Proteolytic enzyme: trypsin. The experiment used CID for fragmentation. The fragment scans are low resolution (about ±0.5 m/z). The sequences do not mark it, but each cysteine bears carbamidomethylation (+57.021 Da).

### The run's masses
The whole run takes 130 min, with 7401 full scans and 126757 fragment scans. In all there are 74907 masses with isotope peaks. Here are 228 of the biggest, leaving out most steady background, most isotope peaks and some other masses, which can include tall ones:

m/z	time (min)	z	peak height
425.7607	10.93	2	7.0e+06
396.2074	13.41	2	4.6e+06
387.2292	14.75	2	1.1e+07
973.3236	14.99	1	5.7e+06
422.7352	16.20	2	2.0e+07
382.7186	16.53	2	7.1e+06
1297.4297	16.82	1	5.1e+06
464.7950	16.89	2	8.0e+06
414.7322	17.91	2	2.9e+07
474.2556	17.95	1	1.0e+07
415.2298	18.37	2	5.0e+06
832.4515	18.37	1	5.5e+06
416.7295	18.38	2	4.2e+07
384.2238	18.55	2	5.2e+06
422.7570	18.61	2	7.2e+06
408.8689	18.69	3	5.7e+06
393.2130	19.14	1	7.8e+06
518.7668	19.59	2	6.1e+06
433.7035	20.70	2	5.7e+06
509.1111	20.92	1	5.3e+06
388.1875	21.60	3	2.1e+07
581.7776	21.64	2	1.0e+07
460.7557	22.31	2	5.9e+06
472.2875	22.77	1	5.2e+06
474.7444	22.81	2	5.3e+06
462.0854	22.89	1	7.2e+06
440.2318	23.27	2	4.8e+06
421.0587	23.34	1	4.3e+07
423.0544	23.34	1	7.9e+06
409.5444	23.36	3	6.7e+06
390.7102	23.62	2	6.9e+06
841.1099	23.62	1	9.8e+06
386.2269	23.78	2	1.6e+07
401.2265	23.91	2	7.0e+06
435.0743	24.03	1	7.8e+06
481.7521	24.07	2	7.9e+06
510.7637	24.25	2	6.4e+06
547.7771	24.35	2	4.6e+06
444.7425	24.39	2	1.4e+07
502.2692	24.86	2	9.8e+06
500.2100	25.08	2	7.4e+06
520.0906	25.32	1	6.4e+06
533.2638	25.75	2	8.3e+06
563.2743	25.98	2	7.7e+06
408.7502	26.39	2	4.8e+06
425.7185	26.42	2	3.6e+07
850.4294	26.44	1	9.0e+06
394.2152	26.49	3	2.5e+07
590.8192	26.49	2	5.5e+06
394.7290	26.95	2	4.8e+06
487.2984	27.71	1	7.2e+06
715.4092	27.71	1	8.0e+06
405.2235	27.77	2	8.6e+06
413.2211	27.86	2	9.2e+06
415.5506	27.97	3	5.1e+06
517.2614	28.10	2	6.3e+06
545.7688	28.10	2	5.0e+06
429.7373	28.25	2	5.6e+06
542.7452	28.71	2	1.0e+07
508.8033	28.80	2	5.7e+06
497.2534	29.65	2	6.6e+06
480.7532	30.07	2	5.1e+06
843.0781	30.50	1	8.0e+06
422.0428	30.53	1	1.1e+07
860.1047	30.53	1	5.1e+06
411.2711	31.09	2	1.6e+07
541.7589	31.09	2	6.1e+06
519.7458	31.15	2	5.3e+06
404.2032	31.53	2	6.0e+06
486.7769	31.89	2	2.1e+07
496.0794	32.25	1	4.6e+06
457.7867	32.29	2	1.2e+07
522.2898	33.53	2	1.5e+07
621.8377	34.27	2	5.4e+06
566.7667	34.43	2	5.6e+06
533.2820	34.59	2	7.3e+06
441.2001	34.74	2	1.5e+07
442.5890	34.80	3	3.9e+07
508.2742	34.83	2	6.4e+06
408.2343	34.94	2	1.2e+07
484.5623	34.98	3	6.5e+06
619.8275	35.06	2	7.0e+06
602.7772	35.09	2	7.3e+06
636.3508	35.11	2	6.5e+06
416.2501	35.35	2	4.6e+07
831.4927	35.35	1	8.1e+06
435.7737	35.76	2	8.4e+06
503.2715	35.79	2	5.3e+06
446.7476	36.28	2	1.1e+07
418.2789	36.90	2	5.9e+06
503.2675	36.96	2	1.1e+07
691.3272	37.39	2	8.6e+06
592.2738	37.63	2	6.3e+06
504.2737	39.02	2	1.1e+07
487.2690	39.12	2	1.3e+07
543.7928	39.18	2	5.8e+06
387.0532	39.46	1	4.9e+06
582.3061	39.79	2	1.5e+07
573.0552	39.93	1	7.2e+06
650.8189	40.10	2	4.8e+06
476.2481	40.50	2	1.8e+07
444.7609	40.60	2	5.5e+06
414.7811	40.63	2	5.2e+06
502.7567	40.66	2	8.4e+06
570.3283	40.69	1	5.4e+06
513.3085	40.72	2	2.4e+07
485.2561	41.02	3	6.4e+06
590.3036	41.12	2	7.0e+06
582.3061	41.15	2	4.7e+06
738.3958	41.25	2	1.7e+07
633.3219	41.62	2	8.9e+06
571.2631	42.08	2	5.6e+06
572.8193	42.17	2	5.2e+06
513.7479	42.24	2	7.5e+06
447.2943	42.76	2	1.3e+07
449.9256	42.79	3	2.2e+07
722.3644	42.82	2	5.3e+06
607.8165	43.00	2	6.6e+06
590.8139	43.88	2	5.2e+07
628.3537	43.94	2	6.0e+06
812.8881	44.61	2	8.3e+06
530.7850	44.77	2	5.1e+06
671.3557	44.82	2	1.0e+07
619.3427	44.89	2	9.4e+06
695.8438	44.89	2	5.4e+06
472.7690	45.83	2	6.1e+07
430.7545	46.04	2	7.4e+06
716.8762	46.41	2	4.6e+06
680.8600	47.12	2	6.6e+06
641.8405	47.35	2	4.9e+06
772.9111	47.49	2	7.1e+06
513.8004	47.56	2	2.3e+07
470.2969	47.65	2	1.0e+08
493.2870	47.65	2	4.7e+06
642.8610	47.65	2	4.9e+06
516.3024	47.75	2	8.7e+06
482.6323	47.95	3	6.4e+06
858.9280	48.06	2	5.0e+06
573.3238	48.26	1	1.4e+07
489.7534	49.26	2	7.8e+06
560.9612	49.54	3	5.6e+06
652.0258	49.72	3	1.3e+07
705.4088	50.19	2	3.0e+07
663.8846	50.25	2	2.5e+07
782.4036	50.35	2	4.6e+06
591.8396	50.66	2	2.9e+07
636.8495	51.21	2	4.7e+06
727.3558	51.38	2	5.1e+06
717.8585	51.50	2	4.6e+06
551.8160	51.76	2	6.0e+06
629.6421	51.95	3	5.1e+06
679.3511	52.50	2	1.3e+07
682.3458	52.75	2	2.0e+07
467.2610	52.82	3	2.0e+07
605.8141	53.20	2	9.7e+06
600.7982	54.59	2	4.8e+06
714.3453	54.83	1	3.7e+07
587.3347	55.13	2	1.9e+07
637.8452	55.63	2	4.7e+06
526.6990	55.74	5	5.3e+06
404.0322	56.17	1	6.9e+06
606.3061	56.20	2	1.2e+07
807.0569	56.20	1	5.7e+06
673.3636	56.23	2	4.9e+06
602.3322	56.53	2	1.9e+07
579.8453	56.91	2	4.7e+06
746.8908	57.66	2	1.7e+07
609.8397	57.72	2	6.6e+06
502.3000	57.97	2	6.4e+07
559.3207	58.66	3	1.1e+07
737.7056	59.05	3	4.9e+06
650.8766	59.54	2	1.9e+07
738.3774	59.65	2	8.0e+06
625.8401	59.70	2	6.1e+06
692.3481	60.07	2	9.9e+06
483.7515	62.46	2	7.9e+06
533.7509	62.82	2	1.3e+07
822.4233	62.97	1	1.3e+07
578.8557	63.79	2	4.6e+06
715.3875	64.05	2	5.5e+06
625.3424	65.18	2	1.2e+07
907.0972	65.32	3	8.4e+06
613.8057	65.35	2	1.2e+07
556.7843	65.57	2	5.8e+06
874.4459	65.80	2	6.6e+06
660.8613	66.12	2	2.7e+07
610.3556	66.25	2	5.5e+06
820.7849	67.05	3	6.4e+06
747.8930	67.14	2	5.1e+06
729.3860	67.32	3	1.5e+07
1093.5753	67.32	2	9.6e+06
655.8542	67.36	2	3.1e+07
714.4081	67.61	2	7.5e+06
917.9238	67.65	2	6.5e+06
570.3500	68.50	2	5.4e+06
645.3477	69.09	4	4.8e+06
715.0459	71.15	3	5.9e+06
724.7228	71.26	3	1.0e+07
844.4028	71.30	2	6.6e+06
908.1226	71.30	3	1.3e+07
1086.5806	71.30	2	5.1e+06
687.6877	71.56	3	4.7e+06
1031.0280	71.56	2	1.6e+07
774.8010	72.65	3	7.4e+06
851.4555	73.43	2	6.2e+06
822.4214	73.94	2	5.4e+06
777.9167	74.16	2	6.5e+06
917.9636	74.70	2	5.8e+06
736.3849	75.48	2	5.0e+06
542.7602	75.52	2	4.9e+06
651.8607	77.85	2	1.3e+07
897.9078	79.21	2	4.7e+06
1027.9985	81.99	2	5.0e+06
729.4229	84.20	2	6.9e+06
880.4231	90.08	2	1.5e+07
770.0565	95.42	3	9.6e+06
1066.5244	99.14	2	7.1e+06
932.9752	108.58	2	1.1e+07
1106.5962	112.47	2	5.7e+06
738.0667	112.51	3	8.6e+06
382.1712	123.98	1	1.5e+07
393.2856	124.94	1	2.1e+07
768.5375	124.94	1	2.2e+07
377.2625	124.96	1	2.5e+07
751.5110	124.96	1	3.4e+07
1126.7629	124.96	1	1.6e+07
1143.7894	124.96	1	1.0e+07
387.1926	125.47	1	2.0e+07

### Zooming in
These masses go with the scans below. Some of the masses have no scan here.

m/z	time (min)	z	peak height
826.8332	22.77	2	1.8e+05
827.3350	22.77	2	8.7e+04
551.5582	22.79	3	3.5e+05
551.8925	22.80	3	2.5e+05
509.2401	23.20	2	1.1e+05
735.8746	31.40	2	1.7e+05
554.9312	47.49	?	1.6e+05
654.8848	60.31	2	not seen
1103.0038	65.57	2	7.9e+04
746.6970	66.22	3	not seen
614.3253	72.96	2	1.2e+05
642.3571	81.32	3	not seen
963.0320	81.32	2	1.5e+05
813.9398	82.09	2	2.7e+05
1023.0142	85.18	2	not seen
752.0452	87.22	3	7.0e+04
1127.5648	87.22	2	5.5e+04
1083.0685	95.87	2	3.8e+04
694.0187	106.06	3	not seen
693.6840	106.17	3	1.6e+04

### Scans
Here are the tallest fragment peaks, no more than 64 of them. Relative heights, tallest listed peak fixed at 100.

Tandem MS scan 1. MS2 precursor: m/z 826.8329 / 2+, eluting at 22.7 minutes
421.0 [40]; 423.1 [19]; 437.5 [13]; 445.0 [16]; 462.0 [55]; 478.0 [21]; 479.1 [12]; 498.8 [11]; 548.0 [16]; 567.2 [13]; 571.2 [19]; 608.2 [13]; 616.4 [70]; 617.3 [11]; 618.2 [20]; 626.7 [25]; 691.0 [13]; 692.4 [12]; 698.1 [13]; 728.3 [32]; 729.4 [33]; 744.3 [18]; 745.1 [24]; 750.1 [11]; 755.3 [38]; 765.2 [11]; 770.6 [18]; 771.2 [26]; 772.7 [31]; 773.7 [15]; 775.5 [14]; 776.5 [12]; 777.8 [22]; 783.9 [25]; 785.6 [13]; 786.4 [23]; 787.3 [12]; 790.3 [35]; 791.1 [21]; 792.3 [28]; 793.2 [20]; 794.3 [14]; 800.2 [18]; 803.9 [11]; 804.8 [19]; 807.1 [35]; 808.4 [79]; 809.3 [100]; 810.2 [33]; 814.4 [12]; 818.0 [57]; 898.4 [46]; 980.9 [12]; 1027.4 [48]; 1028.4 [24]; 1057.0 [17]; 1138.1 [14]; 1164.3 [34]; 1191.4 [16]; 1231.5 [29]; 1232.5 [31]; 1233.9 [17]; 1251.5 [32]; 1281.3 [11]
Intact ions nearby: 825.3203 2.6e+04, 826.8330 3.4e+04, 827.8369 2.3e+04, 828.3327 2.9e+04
Leading candidate: SGQESHEACTEFDR (90%)
Peak annotations: 898.4 y7+ | 1027.4 y8+ +E | 1164.3 y9+ +H | 1251.5 y10+ +S | 691.0 y11++ +E | 755.3 b7+ | 608.2 b6-H2O+ | 809.3 b8-NH3+ or y6-H2O+ | 818.0 parent-H2O++ | 1028.4 y8+ isotope

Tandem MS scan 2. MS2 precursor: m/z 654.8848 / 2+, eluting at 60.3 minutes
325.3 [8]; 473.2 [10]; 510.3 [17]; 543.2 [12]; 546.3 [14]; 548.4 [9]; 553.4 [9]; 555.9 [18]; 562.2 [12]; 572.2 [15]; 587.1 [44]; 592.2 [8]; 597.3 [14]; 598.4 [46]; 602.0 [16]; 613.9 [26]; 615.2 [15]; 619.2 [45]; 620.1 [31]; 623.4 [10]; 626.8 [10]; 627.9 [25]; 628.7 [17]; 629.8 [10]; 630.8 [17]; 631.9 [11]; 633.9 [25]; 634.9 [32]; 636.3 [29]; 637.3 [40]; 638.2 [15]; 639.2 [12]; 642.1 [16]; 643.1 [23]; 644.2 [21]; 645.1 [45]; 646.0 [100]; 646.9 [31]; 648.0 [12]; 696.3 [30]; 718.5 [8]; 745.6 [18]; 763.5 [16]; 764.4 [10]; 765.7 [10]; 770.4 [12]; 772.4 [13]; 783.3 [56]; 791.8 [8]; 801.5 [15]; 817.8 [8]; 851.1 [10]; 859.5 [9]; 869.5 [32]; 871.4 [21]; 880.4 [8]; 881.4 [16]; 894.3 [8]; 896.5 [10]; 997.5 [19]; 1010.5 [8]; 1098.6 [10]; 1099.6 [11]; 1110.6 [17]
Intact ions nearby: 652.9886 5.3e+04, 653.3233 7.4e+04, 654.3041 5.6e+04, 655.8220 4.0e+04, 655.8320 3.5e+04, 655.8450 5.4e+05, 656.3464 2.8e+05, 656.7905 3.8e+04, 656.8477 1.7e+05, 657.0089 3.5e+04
Leading candidate: IPNITNLGLTPR (98%)
Peak annotations: 543.2 y5+ | 770.4 y7+ +NL | 871.4 y8+ +T | 1098.6 y10+ +NI | 598.4 y11++ +P | 325.3 b3+ +IPN | 636.3 b6-NH3+ | 646.0 parent-H2O++

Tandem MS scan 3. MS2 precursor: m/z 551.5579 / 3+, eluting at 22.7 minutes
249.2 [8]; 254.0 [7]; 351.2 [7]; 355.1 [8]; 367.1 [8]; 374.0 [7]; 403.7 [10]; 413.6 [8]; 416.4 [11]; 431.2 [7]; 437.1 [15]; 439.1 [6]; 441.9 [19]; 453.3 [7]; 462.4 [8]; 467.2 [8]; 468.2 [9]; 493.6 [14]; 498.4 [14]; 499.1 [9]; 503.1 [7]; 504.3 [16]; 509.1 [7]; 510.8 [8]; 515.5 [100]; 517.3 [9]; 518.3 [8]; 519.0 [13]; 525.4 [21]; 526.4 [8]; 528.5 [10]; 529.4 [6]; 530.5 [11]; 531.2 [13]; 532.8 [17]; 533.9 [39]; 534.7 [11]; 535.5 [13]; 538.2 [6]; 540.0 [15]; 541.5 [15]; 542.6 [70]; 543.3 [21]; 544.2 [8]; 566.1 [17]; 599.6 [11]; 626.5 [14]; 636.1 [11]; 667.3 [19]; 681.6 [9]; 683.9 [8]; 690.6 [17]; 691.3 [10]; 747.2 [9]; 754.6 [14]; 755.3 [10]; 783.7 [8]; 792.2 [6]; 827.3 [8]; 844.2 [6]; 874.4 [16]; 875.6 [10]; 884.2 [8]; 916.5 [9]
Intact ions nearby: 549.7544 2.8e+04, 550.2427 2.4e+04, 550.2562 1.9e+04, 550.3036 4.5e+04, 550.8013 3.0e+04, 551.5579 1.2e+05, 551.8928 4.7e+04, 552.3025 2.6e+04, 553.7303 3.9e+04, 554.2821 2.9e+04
Leading candidate: SGQESHEACTEFDR (99%)
Peak annotations: 437.1 y3+ +FDR | 566.1 y4+ +E | 667.3 y5+ +T | 827.3 y6+ +C | 626.5 y10++ | 690.6 y11++ +E | 755.3 b7+ | 413.6 b8++ +A | 493.6 b9++ +C

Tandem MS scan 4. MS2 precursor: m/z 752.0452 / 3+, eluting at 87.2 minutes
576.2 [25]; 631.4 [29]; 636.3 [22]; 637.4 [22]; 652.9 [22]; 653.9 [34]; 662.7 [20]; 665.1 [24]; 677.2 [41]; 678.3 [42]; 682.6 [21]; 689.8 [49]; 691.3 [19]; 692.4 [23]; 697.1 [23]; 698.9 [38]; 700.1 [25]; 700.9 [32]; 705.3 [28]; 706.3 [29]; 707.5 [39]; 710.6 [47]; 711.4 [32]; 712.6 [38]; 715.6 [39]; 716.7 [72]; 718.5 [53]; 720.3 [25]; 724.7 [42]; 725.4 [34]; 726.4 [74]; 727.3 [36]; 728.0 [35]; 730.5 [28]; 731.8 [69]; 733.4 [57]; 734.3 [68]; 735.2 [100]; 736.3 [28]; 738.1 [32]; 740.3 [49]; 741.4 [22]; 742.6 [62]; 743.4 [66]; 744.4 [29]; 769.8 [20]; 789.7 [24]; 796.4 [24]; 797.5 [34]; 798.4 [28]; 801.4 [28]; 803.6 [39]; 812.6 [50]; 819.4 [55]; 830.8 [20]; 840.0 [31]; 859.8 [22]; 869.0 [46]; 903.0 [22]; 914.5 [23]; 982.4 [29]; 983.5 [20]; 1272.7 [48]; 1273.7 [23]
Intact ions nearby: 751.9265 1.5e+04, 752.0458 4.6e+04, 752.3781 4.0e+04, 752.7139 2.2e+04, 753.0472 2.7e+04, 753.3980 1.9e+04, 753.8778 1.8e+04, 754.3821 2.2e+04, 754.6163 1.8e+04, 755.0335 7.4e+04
Leading candidate: GLFSLILGEENVYAATDDAQK (90%)
Peak annotations: 576.2 y5+ | 677.2 y6+ +T | 819.4 y8+ +AA | 982.4 y9+ +Y | 662.7 y12++ +ENV | 812.6 y15++ +LGE | 869.0 y16++ +I | 631.4 b6+ | 1272.7 b12+ | 718.5 b13++ +Y | 789.7 b15++ +AA | 840.0 b16++ +T | 801.4 b8+ or y8-H2O+ | 983.5 y9+ isotope | 1273.7 b12+ isotope

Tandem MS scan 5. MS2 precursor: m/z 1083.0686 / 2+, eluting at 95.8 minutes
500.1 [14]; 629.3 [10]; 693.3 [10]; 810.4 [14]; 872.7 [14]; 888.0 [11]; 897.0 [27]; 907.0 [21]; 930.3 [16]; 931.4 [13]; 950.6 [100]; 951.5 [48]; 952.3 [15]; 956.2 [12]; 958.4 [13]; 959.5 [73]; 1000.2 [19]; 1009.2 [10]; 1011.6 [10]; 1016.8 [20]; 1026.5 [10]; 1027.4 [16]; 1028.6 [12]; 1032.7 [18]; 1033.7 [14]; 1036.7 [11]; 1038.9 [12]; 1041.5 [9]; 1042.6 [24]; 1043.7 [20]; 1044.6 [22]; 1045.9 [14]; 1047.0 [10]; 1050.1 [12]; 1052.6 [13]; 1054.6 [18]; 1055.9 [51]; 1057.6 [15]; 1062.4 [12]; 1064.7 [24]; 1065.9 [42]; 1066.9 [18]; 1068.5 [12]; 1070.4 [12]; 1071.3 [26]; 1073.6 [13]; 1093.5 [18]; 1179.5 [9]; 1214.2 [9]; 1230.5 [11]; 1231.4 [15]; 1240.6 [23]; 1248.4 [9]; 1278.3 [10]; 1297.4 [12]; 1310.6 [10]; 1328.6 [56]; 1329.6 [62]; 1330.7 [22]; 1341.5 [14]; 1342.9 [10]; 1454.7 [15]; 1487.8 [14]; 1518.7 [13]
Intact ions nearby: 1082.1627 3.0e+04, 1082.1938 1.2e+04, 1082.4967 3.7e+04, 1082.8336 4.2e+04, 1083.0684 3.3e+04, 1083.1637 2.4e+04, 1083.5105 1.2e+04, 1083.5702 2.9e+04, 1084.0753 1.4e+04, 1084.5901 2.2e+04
Leading candidate: TGTLPAGLLTFYGLMEPLDR (90%)
Peak annotations: 500.1 y4+ | 629.3 y5+ +E | 930.3 y8+ +GLM | 1093.5 y9+ +Y | 1240.6 y10+ +F | 1341.5 y11+ +T | 1454.7 y12+ +L | 897.0 y16++ | 1032.7 y19++ +GTL | 693.3 b8-H2O+ | 1054.6 b11-H2O+ | 1518.7 b15-H2O+

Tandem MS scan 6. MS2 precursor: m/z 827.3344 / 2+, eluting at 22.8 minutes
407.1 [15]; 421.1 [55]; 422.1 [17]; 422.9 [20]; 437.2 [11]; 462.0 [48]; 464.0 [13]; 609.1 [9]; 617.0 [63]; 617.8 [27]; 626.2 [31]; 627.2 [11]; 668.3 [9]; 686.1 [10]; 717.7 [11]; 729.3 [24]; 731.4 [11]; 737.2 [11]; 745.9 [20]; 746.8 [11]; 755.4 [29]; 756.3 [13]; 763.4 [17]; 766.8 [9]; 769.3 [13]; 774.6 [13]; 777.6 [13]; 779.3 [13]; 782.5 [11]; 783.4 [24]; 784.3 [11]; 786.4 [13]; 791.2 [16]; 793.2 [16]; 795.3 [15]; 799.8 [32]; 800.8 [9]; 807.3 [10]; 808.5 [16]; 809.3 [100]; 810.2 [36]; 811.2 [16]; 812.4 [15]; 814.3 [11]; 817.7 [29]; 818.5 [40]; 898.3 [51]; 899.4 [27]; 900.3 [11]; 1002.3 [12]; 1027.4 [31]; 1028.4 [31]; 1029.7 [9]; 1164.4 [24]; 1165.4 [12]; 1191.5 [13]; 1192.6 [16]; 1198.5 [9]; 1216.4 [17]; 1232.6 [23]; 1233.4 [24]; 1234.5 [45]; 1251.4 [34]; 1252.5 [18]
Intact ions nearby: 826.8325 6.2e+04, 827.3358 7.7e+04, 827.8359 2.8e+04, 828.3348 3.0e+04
Leading candidate: SGQESHEACTEFDR via the M+1 peak (80%)
Peak annotations: 437.2 y3+ +FDR | 898.3 y7+ | 1027.4 y8+ +E | 1164.4 y9+ +H | 1251.4 y10+ +S | 783.4 y13++ +GQE | 626.2 b6+ | 755.4 b7+ +E | 1216.4 b11+ | 1233.4 y10-H2O+ | 1234.5 y10-NH3+ | 609.1 b6-NH3+ | 737.2 b7-H2O+ | 1198.5 b11-H2O+ | 809.3 b8-NH3+ or y6-H2O+ | 817.7 parent-H2O++ | 627.2 b6+ isotope | 756.3 b7+ isotope | 899.4 y7+ isotope | 1165.4 y9+ isotope | 1252.5 y10+ isotope

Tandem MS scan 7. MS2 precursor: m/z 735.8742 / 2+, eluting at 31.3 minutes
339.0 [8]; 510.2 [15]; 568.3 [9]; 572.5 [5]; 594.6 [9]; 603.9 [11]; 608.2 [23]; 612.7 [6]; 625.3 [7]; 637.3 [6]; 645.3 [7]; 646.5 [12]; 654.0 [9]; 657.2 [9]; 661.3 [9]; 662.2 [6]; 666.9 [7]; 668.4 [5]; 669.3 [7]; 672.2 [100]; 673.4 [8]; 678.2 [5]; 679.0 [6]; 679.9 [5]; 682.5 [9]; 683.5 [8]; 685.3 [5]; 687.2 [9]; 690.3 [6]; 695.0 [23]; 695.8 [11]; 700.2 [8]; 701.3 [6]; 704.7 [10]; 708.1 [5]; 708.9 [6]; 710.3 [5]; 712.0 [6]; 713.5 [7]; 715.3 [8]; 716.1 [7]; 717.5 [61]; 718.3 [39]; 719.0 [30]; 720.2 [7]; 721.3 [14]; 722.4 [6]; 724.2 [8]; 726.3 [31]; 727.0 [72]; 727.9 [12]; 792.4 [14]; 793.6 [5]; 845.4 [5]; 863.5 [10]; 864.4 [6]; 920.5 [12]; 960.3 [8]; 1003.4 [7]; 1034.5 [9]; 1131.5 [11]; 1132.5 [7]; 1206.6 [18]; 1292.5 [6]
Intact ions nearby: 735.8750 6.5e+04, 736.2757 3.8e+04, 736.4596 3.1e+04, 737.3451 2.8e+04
Leading candidate: TYTANGAAITATSTK (99%)
Peak annotations: 721.3 y7+ | 792.4 y8+ +A | 863.5 y9+ +A | 920.5 y10+ +G | 1034.5 y11+ +N | 1206.6 y13+ +TA | 603.9 y13++ | 685.3 y14++ +Y | 661.3 b7-H2O+ | 608.2 b6+ or y6+ | 727.0 parent-H2O++ | 722.4 y7+ isotope | 793.6 y8+ isotope | 864.4 y9+ isotope

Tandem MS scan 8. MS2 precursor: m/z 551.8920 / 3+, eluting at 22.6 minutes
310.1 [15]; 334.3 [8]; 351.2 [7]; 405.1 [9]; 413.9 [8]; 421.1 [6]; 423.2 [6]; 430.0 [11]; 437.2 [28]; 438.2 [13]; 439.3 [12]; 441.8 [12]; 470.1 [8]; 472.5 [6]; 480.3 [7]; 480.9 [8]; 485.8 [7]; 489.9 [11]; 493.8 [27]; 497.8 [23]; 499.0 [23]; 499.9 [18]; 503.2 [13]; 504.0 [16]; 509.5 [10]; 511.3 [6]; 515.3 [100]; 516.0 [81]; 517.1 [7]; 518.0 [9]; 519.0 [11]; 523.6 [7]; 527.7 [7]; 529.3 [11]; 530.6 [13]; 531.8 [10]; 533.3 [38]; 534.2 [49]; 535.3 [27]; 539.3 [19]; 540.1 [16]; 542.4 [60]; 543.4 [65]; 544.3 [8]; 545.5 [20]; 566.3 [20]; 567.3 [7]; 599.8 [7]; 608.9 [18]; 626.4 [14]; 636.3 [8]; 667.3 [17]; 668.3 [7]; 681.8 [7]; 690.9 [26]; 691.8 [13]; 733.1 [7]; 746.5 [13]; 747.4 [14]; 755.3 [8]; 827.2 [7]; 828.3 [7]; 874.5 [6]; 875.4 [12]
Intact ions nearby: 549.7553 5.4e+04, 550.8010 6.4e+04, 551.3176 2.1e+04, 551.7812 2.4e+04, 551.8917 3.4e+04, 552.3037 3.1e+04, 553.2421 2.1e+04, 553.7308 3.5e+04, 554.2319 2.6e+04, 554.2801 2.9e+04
Leading candidate: SGQESHEACTEFDR via the M+1 peak (99%)
Peak annotations: 437.2 y3+ +FDR | 566.3 y4+ +E | 667.3 y5+ +T | 334.3 y5++ | 827.2 y6+ +C | 690.9 y11++ | 755.3 b7+ | 413.9 b8++ +A | 493.8 b9++ +C | 608.9 b11++ +TE | 626.4 y10++ or b6+ | 567.3 y4+ isotope | 668.3 y5+ isotope

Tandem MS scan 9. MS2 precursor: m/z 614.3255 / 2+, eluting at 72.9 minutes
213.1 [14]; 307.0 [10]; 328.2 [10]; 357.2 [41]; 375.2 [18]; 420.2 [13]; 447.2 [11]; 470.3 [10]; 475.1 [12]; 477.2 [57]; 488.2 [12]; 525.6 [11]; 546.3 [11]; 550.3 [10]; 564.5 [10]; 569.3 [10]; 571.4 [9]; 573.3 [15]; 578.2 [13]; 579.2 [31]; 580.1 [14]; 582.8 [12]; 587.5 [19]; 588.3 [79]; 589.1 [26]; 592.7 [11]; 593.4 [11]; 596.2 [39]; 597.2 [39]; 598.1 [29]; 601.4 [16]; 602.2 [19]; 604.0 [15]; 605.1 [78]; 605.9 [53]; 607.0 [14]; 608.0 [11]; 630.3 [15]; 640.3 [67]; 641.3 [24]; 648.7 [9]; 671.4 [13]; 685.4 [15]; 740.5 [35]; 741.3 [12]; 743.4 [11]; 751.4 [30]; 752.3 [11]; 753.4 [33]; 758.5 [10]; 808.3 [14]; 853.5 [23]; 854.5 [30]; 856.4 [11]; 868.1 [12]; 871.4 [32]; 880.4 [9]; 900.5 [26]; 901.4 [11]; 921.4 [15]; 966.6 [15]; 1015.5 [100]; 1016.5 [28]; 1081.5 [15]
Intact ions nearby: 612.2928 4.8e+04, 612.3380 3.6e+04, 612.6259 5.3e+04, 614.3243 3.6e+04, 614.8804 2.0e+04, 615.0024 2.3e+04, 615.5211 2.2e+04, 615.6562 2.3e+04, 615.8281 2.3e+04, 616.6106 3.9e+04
Leading candidate: VLDFLYGLCK (99%)
Peak annotations: 307.0 y2+ +CK | 420.2 y3+ +L | 477.2 y4+ +G | 640.3 y5+ +Y | 753.4 y6+ +L | 900.5 y7+ +F | 1015.5 y8+ +D | 213.1 b2+ +VL | 328.2 b3+ +D | 475.1 b4+ +F | 588.3 b5+ +L | 751.4 b6+ +Y | 808.3 b7+ +G | 921.4 b8+ +L | 1081.5 b9+ +C | 447.2 a4+ | 605.1 parent-H2O++ | 589.1 b5+ isotope | 641.3 y5+ isotope | 752.3 b6+ isotope | 901.4 y7+ isotope | 1016.5 y8+ isotope

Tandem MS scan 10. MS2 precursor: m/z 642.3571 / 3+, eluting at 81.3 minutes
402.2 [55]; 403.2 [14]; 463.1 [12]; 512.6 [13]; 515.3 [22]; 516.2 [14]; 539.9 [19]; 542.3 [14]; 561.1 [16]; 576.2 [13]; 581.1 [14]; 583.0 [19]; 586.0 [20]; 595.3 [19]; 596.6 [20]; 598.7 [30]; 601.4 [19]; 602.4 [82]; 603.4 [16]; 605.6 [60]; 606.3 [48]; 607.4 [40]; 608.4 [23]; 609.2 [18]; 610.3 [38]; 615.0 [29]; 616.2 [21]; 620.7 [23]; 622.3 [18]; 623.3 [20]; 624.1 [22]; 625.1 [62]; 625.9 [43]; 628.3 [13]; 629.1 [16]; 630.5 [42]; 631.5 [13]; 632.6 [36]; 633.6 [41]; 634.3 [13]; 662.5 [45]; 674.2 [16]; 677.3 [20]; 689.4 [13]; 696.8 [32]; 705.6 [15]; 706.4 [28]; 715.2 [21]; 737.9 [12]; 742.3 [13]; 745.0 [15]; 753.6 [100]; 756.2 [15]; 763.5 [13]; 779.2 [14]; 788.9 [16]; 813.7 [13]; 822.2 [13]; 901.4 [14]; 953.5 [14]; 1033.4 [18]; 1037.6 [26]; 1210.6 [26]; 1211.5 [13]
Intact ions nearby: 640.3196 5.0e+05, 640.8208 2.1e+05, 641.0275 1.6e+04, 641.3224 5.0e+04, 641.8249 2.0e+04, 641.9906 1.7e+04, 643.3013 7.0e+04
Leading candidate: LGGVTSLPDLADALSIPASK (90%)
Peak annotations: 402.2 y4+ | 602.4 y6+ +SI | 901.4 y9+ +DAL | 628.3 b7+ | 953.5 b10+ +PDL | 1210.6 b13+ +ADA | 605.6 b13++ | 662.5 b14++ +L | 753.6 b16-H2O++ | 515.3 y5+ or b6+ | 403.2 y4+ isotope | 603.4 y6+ isotope | 1211.5 b13+ isotope

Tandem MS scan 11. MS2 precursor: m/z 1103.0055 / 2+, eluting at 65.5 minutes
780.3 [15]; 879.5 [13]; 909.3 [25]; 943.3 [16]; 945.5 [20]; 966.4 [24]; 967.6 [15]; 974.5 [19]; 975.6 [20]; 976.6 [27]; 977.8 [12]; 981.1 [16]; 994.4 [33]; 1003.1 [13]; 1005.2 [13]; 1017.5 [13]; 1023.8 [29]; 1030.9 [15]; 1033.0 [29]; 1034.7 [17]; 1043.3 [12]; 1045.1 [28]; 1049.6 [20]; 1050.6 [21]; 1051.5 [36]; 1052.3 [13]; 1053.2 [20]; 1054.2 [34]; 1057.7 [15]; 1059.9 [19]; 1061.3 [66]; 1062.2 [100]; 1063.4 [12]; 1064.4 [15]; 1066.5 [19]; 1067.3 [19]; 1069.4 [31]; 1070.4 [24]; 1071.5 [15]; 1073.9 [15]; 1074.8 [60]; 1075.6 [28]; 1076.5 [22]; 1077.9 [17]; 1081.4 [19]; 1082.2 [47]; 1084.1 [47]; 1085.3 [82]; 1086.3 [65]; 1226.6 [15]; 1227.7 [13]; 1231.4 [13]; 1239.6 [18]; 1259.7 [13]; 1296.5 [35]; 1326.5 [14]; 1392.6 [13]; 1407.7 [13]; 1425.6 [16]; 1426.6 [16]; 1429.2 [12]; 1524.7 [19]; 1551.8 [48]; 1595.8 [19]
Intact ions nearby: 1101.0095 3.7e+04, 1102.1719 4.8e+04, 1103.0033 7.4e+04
Leading candidate: EAYFVAVEGMGGDSTGLDSTAK (90%)
Peak annotations: 879.5 y9+ | 994.4 y10+ +D | 1051.5 y11+ +G | 1239.6 y13+ +MG | 1296.5 y14+ +G | 1425.6 y15+ +E | 1524.7 y16+ +V | 1595.8 y17+ +A | 1003.1 y20++ +YFV | 780.3 b7+ | 909.3 b8+ +E | 966.4 b9+ +G | 1326.5 b13+ | 1052.3 y11+ isotope | 1426.6 y15+ isotope

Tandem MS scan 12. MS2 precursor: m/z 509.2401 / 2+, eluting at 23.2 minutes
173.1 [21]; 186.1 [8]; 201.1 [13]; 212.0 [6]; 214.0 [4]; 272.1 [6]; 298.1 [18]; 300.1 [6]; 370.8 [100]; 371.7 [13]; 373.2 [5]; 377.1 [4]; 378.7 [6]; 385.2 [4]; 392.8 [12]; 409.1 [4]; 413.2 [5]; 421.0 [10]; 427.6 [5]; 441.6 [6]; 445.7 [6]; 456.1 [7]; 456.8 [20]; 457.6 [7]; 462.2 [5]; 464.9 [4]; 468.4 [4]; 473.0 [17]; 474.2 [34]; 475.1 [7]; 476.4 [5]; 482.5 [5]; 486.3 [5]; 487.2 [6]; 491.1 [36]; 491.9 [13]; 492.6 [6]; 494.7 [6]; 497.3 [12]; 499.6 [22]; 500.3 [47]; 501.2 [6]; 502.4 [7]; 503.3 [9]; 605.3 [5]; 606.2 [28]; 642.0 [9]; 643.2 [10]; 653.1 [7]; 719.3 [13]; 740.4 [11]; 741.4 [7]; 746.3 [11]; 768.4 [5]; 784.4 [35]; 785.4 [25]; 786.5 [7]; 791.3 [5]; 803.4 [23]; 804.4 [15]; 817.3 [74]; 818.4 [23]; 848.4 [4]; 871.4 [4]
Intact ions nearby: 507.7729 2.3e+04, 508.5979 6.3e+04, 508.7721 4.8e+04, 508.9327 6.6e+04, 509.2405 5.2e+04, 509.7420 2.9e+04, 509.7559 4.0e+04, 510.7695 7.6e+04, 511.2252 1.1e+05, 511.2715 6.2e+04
Leading candidate: SLADEEPEK (95%)
Peak annotations: 373.2 y3+ +PEK | 746.3 y6+ +DEE | 817.3 y7+ +A | 201.1 b2+ +SL | 272.1 b3+ +A | 871.4 b8+ | 173.1 a2+ | 500.3 parent-H2O++ | 818.4 y7+ isotope

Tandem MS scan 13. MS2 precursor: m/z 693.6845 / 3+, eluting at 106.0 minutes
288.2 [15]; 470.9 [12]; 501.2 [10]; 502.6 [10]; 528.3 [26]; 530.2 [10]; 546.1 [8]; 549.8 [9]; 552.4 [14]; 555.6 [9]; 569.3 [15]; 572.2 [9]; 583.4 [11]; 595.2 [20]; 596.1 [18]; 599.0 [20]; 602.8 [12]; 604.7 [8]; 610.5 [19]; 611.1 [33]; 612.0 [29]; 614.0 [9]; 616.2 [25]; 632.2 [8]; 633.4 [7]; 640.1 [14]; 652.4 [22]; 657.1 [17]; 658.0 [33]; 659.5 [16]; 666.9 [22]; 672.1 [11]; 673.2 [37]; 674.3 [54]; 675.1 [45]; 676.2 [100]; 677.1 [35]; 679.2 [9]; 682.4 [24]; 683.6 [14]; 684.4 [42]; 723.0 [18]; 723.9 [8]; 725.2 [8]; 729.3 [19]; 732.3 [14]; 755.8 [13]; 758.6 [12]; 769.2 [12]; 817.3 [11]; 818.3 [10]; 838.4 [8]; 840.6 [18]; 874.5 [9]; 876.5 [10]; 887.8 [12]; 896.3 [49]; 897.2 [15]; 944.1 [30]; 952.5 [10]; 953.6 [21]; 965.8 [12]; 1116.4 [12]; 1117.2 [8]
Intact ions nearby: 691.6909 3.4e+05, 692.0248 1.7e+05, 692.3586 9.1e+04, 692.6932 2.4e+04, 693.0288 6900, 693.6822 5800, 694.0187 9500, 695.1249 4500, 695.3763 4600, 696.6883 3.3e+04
Leading candidate: VDSPAVEAAFESFIDNVLR (99%)
Peak annotations: 288.2 y2+ +LR | 501.2 y4+ +NV | 616.2 y5+ +D | 729.3 y6+ +I | 876.5 y7+ +F | 755.8 y13++ | 569.3 b6+ | 769.2 b8+ +EA | 1116.4 b11+ +AFE | 676.2 b13++ +SF | 732.3 b14++ +I | 896.3 b17++ +DNV | 549.8 b11-H2O++ | 666.9 b13-H2O++ | 944.1 b18-H2O++ | 1117.2 b11+ isotope

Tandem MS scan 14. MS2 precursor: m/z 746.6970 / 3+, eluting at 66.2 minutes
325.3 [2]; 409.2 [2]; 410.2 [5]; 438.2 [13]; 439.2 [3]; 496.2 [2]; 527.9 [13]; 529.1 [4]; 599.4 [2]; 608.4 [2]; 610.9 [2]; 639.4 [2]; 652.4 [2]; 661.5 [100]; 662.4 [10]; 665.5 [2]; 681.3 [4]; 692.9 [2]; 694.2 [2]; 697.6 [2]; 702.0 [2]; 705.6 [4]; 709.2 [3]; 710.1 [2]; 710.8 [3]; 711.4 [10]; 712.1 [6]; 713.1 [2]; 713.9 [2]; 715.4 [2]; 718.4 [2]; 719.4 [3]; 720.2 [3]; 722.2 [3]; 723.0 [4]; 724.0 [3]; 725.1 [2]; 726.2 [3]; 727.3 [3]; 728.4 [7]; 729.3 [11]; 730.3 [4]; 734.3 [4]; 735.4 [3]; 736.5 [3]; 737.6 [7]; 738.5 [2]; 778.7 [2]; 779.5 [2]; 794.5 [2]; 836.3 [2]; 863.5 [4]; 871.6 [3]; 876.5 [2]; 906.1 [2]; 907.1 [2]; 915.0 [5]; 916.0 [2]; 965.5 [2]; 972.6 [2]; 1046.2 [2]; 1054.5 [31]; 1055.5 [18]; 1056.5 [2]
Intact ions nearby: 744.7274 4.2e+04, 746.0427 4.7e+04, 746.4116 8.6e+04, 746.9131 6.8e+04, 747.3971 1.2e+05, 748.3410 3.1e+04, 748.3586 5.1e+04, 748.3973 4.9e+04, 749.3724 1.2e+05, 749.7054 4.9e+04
Leading candidate: GEIHSNVDYTVDLLNASDFK via the M+1 peak (90%)
Peak annotations: 681.3 y6+ | 794.5 y7+ +L | 871.6 b16++ | 915.0 b17++ +S | 719.4 b7-H2O+

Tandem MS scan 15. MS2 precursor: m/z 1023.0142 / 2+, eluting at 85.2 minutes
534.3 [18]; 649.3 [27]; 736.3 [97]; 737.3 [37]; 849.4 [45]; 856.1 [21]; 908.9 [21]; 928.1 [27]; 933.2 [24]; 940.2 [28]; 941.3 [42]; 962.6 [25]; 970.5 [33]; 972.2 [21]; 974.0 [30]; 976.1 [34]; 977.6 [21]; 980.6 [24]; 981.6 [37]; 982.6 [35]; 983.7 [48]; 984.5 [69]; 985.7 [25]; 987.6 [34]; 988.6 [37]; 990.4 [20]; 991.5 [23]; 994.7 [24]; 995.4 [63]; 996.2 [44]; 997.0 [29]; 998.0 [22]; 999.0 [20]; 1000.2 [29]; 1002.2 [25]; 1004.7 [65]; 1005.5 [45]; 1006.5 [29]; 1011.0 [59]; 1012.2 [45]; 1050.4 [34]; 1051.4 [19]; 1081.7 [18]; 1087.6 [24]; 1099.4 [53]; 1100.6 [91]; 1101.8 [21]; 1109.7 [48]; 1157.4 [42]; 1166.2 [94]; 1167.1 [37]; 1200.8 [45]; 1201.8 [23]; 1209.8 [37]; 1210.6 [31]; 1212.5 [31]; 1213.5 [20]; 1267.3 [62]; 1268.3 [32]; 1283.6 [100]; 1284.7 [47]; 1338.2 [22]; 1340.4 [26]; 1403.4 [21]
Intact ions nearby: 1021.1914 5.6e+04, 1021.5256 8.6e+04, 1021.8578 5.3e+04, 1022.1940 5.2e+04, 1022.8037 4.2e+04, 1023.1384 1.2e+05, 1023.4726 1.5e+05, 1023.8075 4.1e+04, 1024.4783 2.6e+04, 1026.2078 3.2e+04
Leading candidate: YDFPVFLLSEESTQTLR (55%)
Peak annotations: 1050.4 y9+ | 995.4 b8+ | 977.6 b8-H2O+ | 1051.4 y9+ isotope

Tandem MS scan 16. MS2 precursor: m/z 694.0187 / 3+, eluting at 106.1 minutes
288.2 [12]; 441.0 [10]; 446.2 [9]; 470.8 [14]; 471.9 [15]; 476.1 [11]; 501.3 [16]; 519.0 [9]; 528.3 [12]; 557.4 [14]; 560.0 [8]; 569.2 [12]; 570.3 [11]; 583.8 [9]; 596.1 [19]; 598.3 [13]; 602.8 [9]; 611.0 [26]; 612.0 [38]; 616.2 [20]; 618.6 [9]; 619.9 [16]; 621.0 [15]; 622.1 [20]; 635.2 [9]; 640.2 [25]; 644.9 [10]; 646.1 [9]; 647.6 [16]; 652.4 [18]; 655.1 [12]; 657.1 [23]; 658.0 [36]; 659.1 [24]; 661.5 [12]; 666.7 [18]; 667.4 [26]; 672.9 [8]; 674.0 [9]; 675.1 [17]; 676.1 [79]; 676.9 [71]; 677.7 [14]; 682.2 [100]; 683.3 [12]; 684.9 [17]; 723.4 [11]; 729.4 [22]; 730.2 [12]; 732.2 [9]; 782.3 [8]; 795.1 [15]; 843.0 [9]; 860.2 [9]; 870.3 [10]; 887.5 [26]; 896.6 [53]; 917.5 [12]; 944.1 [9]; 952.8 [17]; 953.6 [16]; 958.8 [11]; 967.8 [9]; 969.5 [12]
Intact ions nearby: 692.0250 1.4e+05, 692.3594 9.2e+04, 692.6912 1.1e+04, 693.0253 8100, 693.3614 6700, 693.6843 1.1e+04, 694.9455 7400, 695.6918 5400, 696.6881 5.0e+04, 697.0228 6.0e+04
Leading candidate: VDSPAVEAAFESFIDNVLR via the M+1 peak (85%)
Peak annotations: 288.2 y2+ +LR | 501.3 y4+ +NV | 616.2 y5+ +D | 729.4 y6+ +I | 569.2 b6+ | 676.1 b13++ | 896.6 b17++

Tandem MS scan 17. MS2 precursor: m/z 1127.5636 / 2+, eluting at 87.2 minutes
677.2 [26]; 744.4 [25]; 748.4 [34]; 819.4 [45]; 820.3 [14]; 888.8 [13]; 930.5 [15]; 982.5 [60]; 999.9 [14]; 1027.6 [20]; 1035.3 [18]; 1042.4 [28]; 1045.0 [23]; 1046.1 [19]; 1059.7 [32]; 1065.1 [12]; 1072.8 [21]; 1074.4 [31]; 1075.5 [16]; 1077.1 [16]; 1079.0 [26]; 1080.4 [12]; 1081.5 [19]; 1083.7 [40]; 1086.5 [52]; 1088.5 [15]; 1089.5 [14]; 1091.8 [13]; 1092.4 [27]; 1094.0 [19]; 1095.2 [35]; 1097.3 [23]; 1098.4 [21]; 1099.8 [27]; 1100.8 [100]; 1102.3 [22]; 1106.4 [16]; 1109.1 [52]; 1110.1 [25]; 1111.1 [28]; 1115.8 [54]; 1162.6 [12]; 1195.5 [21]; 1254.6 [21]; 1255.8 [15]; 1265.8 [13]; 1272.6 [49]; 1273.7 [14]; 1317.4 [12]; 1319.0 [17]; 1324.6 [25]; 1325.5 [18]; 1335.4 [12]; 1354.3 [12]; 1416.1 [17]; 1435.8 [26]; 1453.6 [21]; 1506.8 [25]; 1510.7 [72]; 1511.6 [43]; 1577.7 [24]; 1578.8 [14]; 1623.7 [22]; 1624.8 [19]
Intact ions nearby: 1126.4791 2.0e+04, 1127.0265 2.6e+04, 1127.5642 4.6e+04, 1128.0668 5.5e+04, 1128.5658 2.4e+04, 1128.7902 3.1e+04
Same neutral mass as scan 4, at another charge and at about the same time. Recurring here: scan 4's b12+, y6+, y8+ and y9+.
Leading candidate: GLFSLILGEENVYAATDDAQK (99%)
Peak annotations: 677.2 y6+ | 748.4 y7+ +A | 819.4 y8+ +A | 982.5 y9+ +Y | 1081.5 y10+ +V | 1195.5 y11+ +N | 1324.6 y12+ +E | 1453.6 y13+ +E | 1510.7 y14+ +G | 1623.7 y15+ +L | 744.4 b7+ | 930.5 b9+ +GE | 1059.7 b10+ +E | 1272.6 b12+ +NV | 1435.8 b13+ +Y | 1506.8 b14+ +A | 1577.7 b15+ +A | 1254.6 b12-H2O+ | 820.3 y8+ isotope | 1255.8 b12-H2O+ isotope | 1273.7 b12+ isotope | 1325.5 y12+ isotope | 1511.6 y14+ isotope | 1578.8 b15+ isotope | 1624.8 y15+ isotope

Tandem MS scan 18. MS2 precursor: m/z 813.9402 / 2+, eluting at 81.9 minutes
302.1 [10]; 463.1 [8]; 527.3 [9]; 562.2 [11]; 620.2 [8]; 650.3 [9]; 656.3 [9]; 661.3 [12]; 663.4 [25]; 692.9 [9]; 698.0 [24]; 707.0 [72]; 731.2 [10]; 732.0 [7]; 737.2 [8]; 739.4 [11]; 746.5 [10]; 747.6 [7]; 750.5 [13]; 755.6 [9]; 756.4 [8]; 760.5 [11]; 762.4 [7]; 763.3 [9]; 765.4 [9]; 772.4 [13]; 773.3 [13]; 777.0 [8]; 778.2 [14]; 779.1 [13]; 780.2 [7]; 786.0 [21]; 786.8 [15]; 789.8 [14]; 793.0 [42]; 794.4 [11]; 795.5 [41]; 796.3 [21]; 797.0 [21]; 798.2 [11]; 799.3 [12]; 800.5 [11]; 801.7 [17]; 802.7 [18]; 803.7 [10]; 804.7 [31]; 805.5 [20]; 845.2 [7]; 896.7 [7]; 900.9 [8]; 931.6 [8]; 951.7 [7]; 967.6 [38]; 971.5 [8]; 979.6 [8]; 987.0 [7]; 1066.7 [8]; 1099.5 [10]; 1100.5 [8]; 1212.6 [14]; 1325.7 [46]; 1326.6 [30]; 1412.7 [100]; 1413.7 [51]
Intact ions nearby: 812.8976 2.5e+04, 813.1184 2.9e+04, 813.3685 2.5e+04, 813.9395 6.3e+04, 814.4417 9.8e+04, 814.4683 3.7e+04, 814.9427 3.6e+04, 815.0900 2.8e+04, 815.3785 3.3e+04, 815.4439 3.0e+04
Leading candidate: GDEPKPSLFQLLSPV (98%)
Peak annotations: 656.3 y6+ | 527.3 b5+ | 971.5 b9+ | 1099.5 b10+ +Q | 1212.6 b11+ +L | 1412.7 b13+ +LS | 707.0 b13++ | 755.6 b14++ +P | 302.1 y3+ or b3+ | 663.4 y12++ or b12++ | 1325.7 y12+ or b12+ | 804.7 parent-H2O++ | 1413.7 b13+ isotope

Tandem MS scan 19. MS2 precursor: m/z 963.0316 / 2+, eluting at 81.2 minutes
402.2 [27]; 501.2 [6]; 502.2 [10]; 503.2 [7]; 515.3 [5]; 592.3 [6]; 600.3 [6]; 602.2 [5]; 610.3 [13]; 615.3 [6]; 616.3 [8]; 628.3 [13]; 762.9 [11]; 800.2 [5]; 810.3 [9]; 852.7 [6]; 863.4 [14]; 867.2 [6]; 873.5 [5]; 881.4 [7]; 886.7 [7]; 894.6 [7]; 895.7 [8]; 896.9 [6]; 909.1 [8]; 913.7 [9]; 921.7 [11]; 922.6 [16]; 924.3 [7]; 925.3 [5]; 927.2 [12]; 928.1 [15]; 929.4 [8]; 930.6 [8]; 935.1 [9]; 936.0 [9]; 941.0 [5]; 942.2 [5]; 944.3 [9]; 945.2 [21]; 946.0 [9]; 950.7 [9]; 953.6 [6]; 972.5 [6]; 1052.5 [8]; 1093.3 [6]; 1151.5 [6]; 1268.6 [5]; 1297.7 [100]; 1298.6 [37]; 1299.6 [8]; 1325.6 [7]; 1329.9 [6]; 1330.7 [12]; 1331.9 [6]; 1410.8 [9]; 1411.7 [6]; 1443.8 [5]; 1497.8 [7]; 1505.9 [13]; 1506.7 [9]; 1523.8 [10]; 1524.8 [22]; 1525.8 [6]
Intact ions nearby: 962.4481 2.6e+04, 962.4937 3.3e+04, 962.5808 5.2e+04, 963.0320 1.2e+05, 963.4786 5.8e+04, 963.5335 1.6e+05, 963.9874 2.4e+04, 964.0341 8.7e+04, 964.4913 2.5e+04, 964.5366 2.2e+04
The same neutral mass as scan 10, at another charge and at about the same time. Shared peaks include that scan's b7+, b10+, y4+ and y6+.
Leading candidate: LGGVTSLPDLADALSIPASK (90%)
Peak annotations: 402.2 y4+ | 602.2 y6+ +SI | 972.5 y10+ | 1297.7 y13+ +PDL | 1497.8 y15+ +SL | 800.2 y16++ +T | 628.3 b7+ | 953.6 b10+ +PDL | 1523.8 b16+ | 610.3 b7-H2O+ | 1505.9 b16-H2O+ | 600.3 a7+ | 1410.8 y14+ or b15+ | 1298.6 y13+ isotope | 1506.7 b16-H2O+ isotope

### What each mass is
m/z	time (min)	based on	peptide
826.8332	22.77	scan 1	SGQESHEACTEFDR
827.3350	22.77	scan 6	SGQESHEACTEFDR via the M+1 peak (uncertain)
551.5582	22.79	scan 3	SGQESHEACTEFDR
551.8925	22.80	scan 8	SGQESHEACTEFDR via the M+1 peak
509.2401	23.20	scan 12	SLADEEPEK
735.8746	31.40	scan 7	TYTANGAAITATSTK
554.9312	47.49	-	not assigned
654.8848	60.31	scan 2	IPNITNLGLTPR
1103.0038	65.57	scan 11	EAYFVAVEGMGGDSTGLDSTAK
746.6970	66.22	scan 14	GEIHSNVDYTVDLLNASDFK via the M+1 peak
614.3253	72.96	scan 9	VLDFLYGLCK
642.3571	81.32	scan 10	LGGVTSLPDLADALSIPASK
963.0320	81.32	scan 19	LGGVTSLPDLADALSIPASK
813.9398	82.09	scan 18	GDEPKPSLFQLLSPV
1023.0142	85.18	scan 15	YDFPVFLLSEESTQTLR (uncertain)
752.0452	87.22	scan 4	GLFSLILGEENVYAATDDAQK
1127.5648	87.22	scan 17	GLFSLILGEENVYAATDDAQK
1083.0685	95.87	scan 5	TGTLPAGLLTFYGLMEPLDR
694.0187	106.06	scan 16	VDSPAVEAAFESFIDNVLR via the M+1 peak
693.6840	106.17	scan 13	VDSPAVEAAFESFIDNVLR